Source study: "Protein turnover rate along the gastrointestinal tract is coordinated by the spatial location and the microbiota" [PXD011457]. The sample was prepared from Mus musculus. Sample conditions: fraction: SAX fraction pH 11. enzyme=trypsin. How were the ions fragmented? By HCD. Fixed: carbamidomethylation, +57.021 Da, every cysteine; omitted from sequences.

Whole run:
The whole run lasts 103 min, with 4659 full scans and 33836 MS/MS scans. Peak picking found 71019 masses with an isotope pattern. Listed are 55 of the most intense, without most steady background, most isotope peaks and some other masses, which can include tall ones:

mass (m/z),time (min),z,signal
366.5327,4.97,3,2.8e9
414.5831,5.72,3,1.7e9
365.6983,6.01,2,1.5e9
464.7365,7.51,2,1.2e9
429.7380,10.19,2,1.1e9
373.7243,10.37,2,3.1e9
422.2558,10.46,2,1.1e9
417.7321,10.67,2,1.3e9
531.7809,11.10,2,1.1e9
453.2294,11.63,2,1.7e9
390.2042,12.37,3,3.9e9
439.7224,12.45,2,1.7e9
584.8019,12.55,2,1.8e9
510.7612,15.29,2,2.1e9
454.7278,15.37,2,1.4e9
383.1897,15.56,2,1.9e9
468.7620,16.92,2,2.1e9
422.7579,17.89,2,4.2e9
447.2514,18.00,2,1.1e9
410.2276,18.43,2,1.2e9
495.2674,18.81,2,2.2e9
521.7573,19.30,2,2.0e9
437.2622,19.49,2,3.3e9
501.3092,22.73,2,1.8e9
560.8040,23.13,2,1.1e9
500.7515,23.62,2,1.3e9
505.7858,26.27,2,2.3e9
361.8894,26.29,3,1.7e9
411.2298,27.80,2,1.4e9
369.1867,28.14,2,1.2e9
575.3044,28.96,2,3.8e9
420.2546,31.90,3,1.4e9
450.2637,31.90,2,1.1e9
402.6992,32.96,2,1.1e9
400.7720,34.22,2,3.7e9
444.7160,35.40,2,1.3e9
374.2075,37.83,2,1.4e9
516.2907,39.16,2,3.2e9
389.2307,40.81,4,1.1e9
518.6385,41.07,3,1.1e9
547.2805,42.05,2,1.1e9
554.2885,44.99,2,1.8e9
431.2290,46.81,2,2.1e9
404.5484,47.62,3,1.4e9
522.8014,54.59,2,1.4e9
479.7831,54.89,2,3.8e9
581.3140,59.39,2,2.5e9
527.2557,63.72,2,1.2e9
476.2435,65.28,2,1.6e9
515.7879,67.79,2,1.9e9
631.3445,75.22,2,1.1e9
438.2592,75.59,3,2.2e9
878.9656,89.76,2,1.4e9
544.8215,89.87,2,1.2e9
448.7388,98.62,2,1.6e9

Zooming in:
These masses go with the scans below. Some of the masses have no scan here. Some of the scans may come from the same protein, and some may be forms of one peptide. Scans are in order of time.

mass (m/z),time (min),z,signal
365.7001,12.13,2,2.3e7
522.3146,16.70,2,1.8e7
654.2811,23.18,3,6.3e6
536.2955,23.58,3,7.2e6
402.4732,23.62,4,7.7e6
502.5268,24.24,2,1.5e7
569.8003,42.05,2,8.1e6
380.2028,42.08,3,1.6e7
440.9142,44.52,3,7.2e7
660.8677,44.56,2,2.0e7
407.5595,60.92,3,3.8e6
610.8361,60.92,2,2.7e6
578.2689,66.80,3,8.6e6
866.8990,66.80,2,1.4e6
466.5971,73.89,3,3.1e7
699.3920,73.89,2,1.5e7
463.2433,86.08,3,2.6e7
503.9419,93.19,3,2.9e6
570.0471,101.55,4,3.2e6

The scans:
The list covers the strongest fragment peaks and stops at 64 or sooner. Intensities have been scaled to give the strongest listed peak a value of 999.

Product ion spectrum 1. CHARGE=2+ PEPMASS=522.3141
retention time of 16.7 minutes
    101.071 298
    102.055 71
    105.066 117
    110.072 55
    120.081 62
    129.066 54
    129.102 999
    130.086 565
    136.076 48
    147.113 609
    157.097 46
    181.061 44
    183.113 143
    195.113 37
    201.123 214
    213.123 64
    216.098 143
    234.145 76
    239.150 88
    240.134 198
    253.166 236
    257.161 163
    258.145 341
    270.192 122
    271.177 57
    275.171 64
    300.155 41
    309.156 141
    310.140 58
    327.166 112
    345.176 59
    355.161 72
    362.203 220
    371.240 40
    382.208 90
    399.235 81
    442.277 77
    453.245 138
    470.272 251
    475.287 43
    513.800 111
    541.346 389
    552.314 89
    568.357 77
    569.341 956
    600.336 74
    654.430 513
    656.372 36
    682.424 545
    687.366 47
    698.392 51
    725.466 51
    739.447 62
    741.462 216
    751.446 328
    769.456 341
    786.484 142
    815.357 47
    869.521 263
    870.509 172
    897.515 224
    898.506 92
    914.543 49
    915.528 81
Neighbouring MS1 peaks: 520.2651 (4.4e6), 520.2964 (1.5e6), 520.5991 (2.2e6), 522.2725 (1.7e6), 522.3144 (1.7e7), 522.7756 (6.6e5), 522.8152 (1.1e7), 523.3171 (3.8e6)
Likeliest peptide: IREAVISQK
Confidence: 0.99
Competing matches: none
Protein: cGMP-dependent 3',5'-cyclic phosphodiesterase (Pde2a, Q922S4)
Assignments:
101.071 → immonium Q
102.055 → immonium E
129.102 → y1-H2O
130.086 → y1-NH3
147.113 → y1
183.113 → internal IS-H2O
201.123 → internal IS
216.098 → internal SQ
253.166 → b2-NH3
257.161 → y2-H2O
258.145 → y2-NH3
270.192 → b2
275.171 → y2
300.155 → internal EAV
345.176 → y3-NH3
362.203 → y3
371.240 → a3
382.208 → b3-NH3
399.235 → b3
442.277 → a4
453.245 → b4-NH3
470.272 → b4
475.287 → y4
513.800 → p-NH3 2+
541.346 → a5
552.314 → b5-NH3
569.341 → b5
654.430 → a6
682.424 → b6
741.462 → a7
751.446 → b7-H2O
769.456 → b7
869.521 → a8
897.515 → b8

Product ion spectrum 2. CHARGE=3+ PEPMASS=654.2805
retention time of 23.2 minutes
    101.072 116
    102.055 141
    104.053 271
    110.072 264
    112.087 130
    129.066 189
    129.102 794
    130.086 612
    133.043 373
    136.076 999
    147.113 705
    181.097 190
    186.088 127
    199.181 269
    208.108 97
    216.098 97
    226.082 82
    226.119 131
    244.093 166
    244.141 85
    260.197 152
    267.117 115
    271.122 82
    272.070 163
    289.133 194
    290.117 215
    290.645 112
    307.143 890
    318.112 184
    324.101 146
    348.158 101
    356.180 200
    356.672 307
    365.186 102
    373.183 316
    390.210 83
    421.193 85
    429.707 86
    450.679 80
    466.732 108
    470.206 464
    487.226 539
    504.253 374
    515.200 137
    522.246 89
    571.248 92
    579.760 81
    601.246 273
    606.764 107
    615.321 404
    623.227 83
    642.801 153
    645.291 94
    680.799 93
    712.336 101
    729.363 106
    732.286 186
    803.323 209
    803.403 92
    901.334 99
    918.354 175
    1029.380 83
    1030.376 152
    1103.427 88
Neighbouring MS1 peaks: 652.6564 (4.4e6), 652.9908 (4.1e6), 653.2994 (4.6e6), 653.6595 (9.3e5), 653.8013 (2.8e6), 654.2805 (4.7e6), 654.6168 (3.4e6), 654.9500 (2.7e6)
Likeliest peptide: RSENKNEGQDAMMYCK
Confidence: 0.99
Competing matches: none
Protein: Neuroplastin (Nptn, P97300)
Assignments:
101.072 → immonium Q
102.055 → immonium E
104.053 → immonium M
112.087 → immonium R-NH3
129.102 → y1-H2O
130.086 → y1-NH3
133.043 → immonium C(cam)
136.076 → immonium Y
147.113 → y1
186.088 → internal GQ
216.098 → internal EN-CO
226.082 → internal EN-H2O
244.093 → internal EN
244.141 → b2
289.133 → y2-H2O
290.117 → y2-NH3
307.143 → y2
318.112 → internal DAM
324.101 → internal YC
356.180 → b6-H2O 2+
356.672 → b6-NH3 2+
365.186 → b6 2+
373.183 → b3
421.193 → b7-NH3 2+
429.707 → b7 2+
450.679 → y7-H2O 2+
470.206 → y3
487.226 → b4
515.200 → y8-NH3 2+
522.246 → b9 2+
571.248 → b10-NH3 2+
579.760 → b10 2+
601.246 → y4
606.764 → b11-NH3 2+
615.321 → b5
680.799 → b12 2+
712.336 → b6-NH3
729.363 → b6
732.286 → y5
803.323 → y6
918.354 → y7
1029.380 → y8-NH3
1103.427 → y9

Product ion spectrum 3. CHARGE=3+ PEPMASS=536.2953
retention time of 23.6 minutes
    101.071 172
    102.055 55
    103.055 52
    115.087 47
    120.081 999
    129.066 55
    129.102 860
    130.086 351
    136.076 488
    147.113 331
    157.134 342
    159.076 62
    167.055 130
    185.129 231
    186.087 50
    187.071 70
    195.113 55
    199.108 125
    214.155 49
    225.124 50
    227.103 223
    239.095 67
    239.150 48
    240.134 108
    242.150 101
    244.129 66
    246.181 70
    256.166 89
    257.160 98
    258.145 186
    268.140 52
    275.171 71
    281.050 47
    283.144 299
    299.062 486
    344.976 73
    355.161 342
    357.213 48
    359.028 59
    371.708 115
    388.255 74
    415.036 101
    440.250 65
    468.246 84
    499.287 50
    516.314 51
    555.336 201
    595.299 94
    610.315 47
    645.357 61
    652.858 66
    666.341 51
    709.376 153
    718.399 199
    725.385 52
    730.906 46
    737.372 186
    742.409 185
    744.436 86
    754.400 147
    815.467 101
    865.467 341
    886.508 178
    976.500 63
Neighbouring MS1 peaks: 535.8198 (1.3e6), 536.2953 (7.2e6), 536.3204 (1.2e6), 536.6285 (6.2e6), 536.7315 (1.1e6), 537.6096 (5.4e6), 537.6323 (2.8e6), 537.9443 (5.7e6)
Likeliest peptide: FYQRAAKPEQIQK
Confidence: 0.99
Competing matches: none
Protein: Serine/threonine-protein kinase VRK1 (Vrk1, Q80X41)
Assignments:
101.071 → immonium Q
102.055 → immonium E
120.081 → immonium F
129.102 → y1-H2O
130.086 → y1-NH3
136.076 → immonium Y
147.113 → y1
199.108 → internal PE-CO
214.155 → internal QI-CO
227.103 → internal PE
242.150 → internal QI
257.160 → y2-H2O
258.145 → y2-NH3
275.171 → y2
283.144 → a2
355.161 → internal PEQ
371.708 → y6 2+
388.255 → y3
468.246 → internal PEQI
499.287 → y4-NH3
516.314 → y4
595.299 → b4
610.315 → b10 2+
645.357 → y5
666.341 → b5
709.376 → a6
725.385 → y6-NH3
737.372 → b6
742.409 → y6
865.467 → b7

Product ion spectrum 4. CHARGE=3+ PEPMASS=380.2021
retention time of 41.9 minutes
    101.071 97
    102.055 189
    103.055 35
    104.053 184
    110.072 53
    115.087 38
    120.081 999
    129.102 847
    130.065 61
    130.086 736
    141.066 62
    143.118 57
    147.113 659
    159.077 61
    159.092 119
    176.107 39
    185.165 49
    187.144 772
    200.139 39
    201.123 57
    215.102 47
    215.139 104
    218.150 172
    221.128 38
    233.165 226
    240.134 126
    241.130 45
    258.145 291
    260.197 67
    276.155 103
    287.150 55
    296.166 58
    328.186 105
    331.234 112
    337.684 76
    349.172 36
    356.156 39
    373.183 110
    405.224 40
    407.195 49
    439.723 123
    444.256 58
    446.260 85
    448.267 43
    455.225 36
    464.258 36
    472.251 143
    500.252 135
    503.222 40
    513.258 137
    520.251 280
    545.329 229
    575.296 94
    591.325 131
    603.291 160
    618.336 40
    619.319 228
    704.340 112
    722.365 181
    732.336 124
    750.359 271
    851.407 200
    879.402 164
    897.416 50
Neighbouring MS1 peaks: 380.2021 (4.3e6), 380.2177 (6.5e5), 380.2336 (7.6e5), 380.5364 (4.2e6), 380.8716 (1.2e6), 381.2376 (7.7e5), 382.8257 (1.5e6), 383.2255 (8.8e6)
Likeliest peptide: LFTRDVMEK
Confidence: 0.99
Competing matches: none
Protein: Nicastrin (Ncstn, P57716)
Assignments:
102.055 → immonium E
104.053 → immonium M
120.081 → immonium F
129.102 → y1-H2O
130.086 → y1-NH3
147.113 → y1
233.165 → a2
258.145 → y2-H2O
276.155 → y2
373.183 → internal TRD
405.224 → internal FTR
407.195 → y3
439.723 → y7 2+
472.251 → internal TRDV
513.258 → y8 2+
520.251 → internal FTRD

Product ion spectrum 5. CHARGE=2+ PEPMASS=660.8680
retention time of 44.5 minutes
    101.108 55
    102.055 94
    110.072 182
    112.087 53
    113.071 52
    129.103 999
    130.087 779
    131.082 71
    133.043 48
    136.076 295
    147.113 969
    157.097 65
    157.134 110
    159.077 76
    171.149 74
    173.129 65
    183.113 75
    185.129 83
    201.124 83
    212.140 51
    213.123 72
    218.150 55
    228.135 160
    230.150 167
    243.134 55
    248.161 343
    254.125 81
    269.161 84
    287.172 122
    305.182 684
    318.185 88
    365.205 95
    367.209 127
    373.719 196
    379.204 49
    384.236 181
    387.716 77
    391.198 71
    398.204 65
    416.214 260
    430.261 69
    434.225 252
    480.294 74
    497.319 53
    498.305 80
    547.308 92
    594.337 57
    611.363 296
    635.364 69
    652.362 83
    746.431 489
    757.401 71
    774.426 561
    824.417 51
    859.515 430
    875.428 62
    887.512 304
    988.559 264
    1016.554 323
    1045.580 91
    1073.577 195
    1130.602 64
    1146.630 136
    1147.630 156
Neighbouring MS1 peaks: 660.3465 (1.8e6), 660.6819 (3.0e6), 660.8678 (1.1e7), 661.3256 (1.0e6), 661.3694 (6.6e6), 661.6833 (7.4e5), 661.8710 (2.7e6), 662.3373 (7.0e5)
Likeliest peptide: LNRLNYIEGTK
Confidence: 0.99
Competing matches: none
Protein: Cytosolic non-specific dipeptidase (Cndp2, Q9D1A2)
Assignments:
101.108 → immonium K
102.055 → immonium E
112.087 → immonium R-NH3
129.103 → y1-H2O
130.087 → y1-NH3
131.082 → internal GT-CO
136.076 → immonium Y
147.113 → y1
159.077 → internal GT
228.135 → b2
230.150 → y2-H2O
243.134 → internal IE
248.161 → y2
287.172 → y3-H2O
305.182 → y3
367.209 → b3-NH3
379.204 → b6-NH3 2+
384.236 → b3
387.716 → b6 2+
391.198 → internal LNY
416.214 → y4-H2O
434.225 → y4
480.294 → b4-NH3
497.319 → b4
547.308 → y5
594.337 → b5-NH3
611.363 → b5
746.431 → a6
757.401 → b6-NH3
774.426 → b6
824.417 → y7
859.515 → a7
887.512 → b7
988.559 → a8
1016.554 → b8
1045.580 → a9
1073.577 → b9

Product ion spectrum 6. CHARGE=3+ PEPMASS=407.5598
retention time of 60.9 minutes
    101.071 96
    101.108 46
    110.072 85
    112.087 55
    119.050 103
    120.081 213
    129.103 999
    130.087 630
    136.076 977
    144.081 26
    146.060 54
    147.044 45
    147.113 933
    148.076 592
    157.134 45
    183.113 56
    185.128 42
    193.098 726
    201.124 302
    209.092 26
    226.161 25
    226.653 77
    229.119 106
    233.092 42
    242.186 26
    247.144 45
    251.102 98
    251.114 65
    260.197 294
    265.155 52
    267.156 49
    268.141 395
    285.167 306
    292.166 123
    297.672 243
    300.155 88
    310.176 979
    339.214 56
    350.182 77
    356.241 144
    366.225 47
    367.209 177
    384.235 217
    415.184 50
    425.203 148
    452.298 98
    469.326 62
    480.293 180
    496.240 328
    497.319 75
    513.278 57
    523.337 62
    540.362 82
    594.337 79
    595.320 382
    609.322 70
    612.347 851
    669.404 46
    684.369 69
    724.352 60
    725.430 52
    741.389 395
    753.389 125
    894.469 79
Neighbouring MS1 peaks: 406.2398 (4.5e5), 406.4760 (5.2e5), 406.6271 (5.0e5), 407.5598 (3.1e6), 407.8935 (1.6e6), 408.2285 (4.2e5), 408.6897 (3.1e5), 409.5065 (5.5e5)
Likeliest peptide: QRVLDIADYK
Confidence: 0.99
Competing matches: none
Protein: Grainyhead-like protein 2 homolog (Grhl2, Q8K5C0)
Assignments:
101.071 → a1
101.108 → immonium K
112.087 → immonium R-NH3
129.103 → y1-H2O
130.087 → y1-NH3
136.076 → immonium Y
147.113 → y1
157.134 → internal IA-CO
185.128 → internal IA
201.124 → internal LD-CO
229.119 → internal LD
267.156 → b2-H2O
268.141 → b2-NH3
285.167 → b2
292.166 → y2-H2O
297.672 → b5-H2O 2+
300.155 → internal DIA
310.176 → y2
356.241 → a3
366.225 → b3-H2O
367.209 → b3-NH3
384.235 → b3
415.184 → internal DIAD
425.203 → y3
469.326 → a4
480.293 → b4-NH3
496.240 → y4
497.319 → b4
594.337 → b5-H2O
595.320 → b5-NH3
609.322 → y5
612.347 → b5
724.352 → y6
725.430 → b6
894.469 → b8-NH3

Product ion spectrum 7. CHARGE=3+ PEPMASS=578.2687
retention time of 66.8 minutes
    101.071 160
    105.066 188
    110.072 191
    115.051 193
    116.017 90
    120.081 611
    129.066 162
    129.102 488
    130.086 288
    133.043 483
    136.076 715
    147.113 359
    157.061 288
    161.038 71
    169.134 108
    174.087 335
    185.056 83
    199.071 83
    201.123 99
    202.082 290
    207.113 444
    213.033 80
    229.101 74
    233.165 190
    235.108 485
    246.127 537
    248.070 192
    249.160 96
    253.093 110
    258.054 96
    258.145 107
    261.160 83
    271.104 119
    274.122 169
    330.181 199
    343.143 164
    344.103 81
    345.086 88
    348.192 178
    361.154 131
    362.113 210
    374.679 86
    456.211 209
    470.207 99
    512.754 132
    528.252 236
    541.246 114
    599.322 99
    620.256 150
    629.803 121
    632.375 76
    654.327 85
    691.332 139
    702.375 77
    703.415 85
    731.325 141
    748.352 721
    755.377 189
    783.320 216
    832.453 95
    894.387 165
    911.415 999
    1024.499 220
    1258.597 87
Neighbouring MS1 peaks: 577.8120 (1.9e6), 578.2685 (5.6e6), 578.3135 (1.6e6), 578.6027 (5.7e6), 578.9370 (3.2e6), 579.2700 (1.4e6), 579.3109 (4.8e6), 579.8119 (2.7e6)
Likeliest peptide: NSCISFIYGGCRGNK
Confidence: 0.99
Competing matches: none
Protein: Kunitz-type protease inhibitor 2 (Spint2, Q9WU03)
Assignments:
115.051 → internal GG
120.081 → immonium F
129.102 → y1-H2O
130.086 → y1-NH3
133.043 → immonium C(cam)
136.076 → immonium Y
147.113 → y1
174.087 → a2
185.056 → b2-NH3
201.123 → internal IS
202.082 → b2
207.113 → internal SF-CO
233.165 → internal FI-CO
235.108 → internal SF
246.127 → internal CI-CO
248.070 → internal SC
261.160 → internal FI
274.122 → internal CI
330.181 → internal ISF-H2O
343.143 → internal SCI-H2O
344.103 → b3-H2O
345.086 → b3-NH3
348.192 → internal ISF
361.154 → internal SCI
362.113 → b3
374.679 → y7 2+
456.211 → y8 2+
512.754 → y9 2+
629.803 → y11 2+
691.332 → y6
731.325 → y7-NH3
748.352 → y7
894.387 → y8-NH3
911.415 → y8
1024.499 → y9
1258.597 → y11

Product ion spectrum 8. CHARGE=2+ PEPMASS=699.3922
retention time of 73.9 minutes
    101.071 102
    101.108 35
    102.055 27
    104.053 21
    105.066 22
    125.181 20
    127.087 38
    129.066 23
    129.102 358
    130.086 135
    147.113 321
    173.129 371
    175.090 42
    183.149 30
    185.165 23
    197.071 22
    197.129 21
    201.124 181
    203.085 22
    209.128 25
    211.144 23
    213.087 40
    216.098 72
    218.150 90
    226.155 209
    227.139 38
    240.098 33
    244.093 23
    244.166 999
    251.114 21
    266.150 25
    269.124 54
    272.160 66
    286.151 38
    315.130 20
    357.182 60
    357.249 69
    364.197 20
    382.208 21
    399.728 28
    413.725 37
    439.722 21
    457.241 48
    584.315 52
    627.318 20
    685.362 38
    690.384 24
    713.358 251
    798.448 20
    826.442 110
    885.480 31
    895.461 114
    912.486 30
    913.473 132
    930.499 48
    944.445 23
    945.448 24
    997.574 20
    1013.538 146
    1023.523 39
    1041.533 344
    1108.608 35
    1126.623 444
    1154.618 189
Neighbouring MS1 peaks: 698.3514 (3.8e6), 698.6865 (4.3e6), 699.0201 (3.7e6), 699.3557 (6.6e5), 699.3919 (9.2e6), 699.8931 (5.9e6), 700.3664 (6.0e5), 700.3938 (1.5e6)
Likeliest peptide: ERLANELSQLPK
Confidence: 0.99
Competing matches: none
Protein: Polypeptide N-acetylgalactosaminyltransferase 12 (Galnt12, Q8BGT9)
Assignments:
101.071 → immonium Q
101.108 → immonium K
102.055 → a1
129.102 → y1-H2O
130.086 → y1-NH3
147.113 → y1
173.129 → internal LS-CO
183.149 → internal LP-CO
201.124 → internal LS
211.144 → internal LP
216.098 → internal SQ
226.155 → y2-H2O
227.139 → y2-NH3
244.093 → internal NE
244.166 → y2
269.124 → b2-NH3
286.151 → b2
315.130 → internal ANE
357.182 → b6 2+
357.249 → y3
382.208 → b3-NH3
413.725 → b7 2+
457.241 → b8 2+
584.315 → b5
685.362 → a6
690.384 → p-H2O 2+
713.358 → b6
798.448 → a7
826.442 → b7
885.480 → a8
895.461 → b8-H2O
913.473 → b8
1013.538 → a9
1023.523 → b9-H2O
1041.533 → b9
1126.623 → a10
1154.618 → b10

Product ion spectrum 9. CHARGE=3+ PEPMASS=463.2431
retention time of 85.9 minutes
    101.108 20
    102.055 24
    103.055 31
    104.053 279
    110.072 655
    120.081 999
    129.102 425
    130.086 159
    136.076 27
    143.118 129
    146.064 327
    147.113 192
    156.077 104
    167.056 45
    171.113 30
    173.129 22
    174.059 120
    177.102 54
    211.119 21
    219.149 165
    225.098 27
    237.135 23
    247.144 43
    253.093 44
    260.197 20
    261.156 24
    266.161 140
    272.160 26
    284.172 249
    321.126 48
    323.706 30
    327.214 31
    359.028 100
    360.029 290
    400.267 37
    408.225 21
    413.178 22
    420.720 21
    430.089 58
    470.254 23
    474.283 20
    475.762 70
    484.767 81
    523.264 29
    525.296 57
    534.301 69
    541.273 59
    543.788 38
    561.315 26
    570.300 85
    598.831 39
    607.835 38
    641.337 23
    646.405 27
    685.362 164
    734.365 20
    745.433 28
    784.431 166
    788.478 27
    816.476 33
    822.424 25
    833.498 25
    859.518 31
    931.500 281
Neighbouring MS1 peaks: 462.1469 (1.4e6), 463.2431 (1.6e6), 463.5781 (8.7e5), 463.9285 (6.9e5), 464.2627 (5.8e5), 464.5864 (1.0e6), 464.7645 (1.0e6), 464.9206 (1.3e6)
Likeliest peptide: (ac)-MFVARSIAADHK
Confidence: 0.99
Competing matches: none
Protein: Nucleoporin SEH1 (Seh1l, Q8R2U0)
Assignments:
101.108 → immonium K
104.053 → immonium M
110.072 → immonium H
120.081 → immonium F
129.102 → y1-H2O
130.086 → y1-NH3
143.118 → internal VA-CO
146.064 → a1
147.113 → y1
171.113 → internal VA
174.059 → b1
219.149 → internal FV-CO
225.098 → internal DH-CO
247.144 → internal FV
253.093 → internal DH
266.161 → y2-H2O
272.160 → internal SIA
284.172 → y2
321.126 → b2
327.214 → internal VAR
474.283 → internal FVAR
475.762 → y9-H2O 2+
484.767 → y9 2+
523.264 → y5-H2O
525.296 → y10-H2O 2+
534.301 → y10 2+
541.273 → y5
598.831 → y11-H2O 2+
607.835 → y11 2+
734.365 → b6

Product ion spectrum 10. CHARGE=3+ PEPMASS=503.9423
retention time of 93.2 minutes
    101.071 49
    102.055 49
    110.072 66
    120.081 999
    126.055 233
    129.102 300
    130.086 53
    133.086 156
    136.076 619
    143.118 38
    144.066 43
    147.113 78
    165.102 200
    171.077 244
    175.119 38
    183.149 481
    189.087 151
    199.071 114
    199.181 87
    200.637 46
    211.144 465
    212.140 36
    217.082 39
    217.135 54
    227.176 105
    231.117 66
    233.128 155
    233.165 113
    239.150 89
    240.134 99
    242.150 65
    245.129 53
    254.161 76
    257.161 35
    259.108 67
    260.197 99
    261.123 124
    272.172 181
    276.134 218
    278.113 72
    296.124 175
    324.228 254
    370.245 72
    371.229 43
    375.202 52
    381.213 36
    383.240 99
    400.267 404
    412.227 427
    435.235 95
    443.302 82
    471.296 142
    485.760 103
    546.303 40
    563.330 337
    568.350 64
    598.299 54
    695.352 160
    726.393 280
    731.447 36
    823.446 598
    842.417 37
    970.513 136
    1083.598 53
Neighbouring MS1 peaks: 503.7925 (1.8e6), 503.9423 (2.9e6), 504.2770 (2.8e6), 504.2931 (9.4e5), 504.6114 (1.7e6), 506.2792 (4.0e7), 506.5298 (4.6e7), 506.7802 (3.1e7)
Likeliest peptide: ESPLLFPYYPRK
Confidence: 0.99
Competing matches: none
Protein: Anaphase-promoting complex subunit 4 (Anapc4, Q91W96)
Assignments:
102.055 → a1
120.081 → immonium F
129.102 → y1-H2O
130.086 → y1-NH3
136.076 → immonium Y
147.113 → y1
183.149 → internal PL-CO
189.087 → a2
199.071 → b2-H2O
199.181 → internal LL-CO
200.637 → y3 2+
211.144 → internal PL
217.082 → b2
217.135 → internal FP-CO
227.176 → internal LL
233.128 → internal PY-CO
245.129 → internal FP
254.161 → internal PR
261.123 → internal PY
296.124 → b3-H2O
324.228 → internal PLL
383.240 → y3-NH3
400.267 → y3
412.227 → y6 2+
471.296 → internal PLLF
485.760 → y7 2+
546.303 → y4-NH3
563.330 → y4
568.350 → internal PLLFP
726.393 → y5
823.446 → y6
970.513 → y7
1083.598 → y8

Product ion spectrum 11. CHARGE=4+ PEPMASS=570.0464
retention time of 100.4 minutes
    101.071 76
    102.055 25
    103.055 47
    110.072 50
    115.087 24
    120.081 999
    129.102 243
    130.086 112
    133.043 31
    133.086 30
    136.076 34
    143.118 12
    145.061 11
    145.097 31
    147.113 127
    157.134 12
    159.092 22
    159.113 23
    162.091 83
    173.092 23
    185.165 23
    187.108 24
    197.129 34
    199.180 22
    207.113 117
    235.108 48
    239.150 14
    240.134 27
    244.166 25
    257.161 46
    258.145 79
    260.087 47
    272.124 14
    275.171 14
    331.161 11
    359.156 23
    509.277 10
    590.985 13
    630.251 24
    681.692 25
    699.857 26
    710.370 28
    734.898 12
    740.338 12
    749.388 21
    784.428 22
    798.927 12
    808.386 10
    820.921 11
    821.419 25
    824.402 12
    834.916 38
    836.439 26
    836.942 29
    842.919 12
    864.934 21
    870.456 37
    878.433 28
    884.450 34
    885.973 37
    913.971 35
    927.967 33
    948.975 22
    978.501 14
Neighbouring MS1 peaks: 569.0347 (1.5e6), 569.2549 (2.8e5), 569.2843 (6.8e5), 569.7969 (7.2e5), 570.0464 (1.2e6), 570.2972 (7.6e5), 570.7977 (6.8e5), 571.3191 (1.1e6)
Likeliest peptide: no reliable match

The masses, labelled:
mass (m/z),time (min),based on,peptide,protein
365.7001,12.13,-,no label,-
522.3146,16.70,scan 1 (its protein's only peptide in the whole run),IREAVISQK,Pde2a (rests on one peptide)
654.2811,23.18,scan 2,RSENKNEGQDAMMYCK,Nptn
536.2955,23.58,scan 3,FYQRAAKPEQIQK,Vrk1
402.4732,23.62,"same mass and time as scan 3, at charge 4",FYQRAAKPEQIQK,Vrk1
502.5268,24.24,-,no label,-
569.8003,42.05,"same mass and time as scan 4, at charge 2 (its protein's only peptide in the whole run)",LFTRDVMEK,Ncstn (rests on one peptide)
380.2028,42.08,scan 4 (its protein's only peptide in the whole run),LFTRDVMEK,Ncstn (rests on one peptide)
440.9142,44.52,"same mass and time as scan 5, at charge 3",LNRLNYIEGTK,Cndp2
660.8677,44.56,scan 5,LNRLNYIEGTK,Cndp2
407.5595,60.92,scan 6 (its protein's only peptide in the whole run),QRVLDIADYK,Grhl2 (rests on one peptide)
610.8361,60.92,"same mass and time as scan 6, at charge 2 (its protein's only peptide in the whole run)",QRVLDIADYK,Grhl2 (rests on one peptide)
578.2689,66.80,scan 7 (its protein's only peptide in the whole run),NSCISFIYGGCRGNK,Spint2 (rests on one peptide)
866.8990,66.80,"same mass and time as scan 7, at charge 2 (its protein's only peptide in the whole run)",NSCISFIYGGCRGNK,Spint2 (rests on one peptide)
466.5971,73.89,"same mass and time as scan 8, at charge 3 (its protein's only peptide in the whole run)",ERLANELSQLPK,Galnt12 (rests on one peptide)
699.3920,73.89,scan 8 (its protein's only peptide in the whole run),ERLANELSQLPK,Galnt12 (rests on one peptide)
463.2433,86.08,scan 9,(ac)-MFVARSIAADHK,Seh1l
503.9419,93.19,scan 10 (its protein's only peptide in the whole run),ESPLLFPYYPRK,Anapc4 (rests on one peptide)
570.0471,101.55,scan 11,no label,-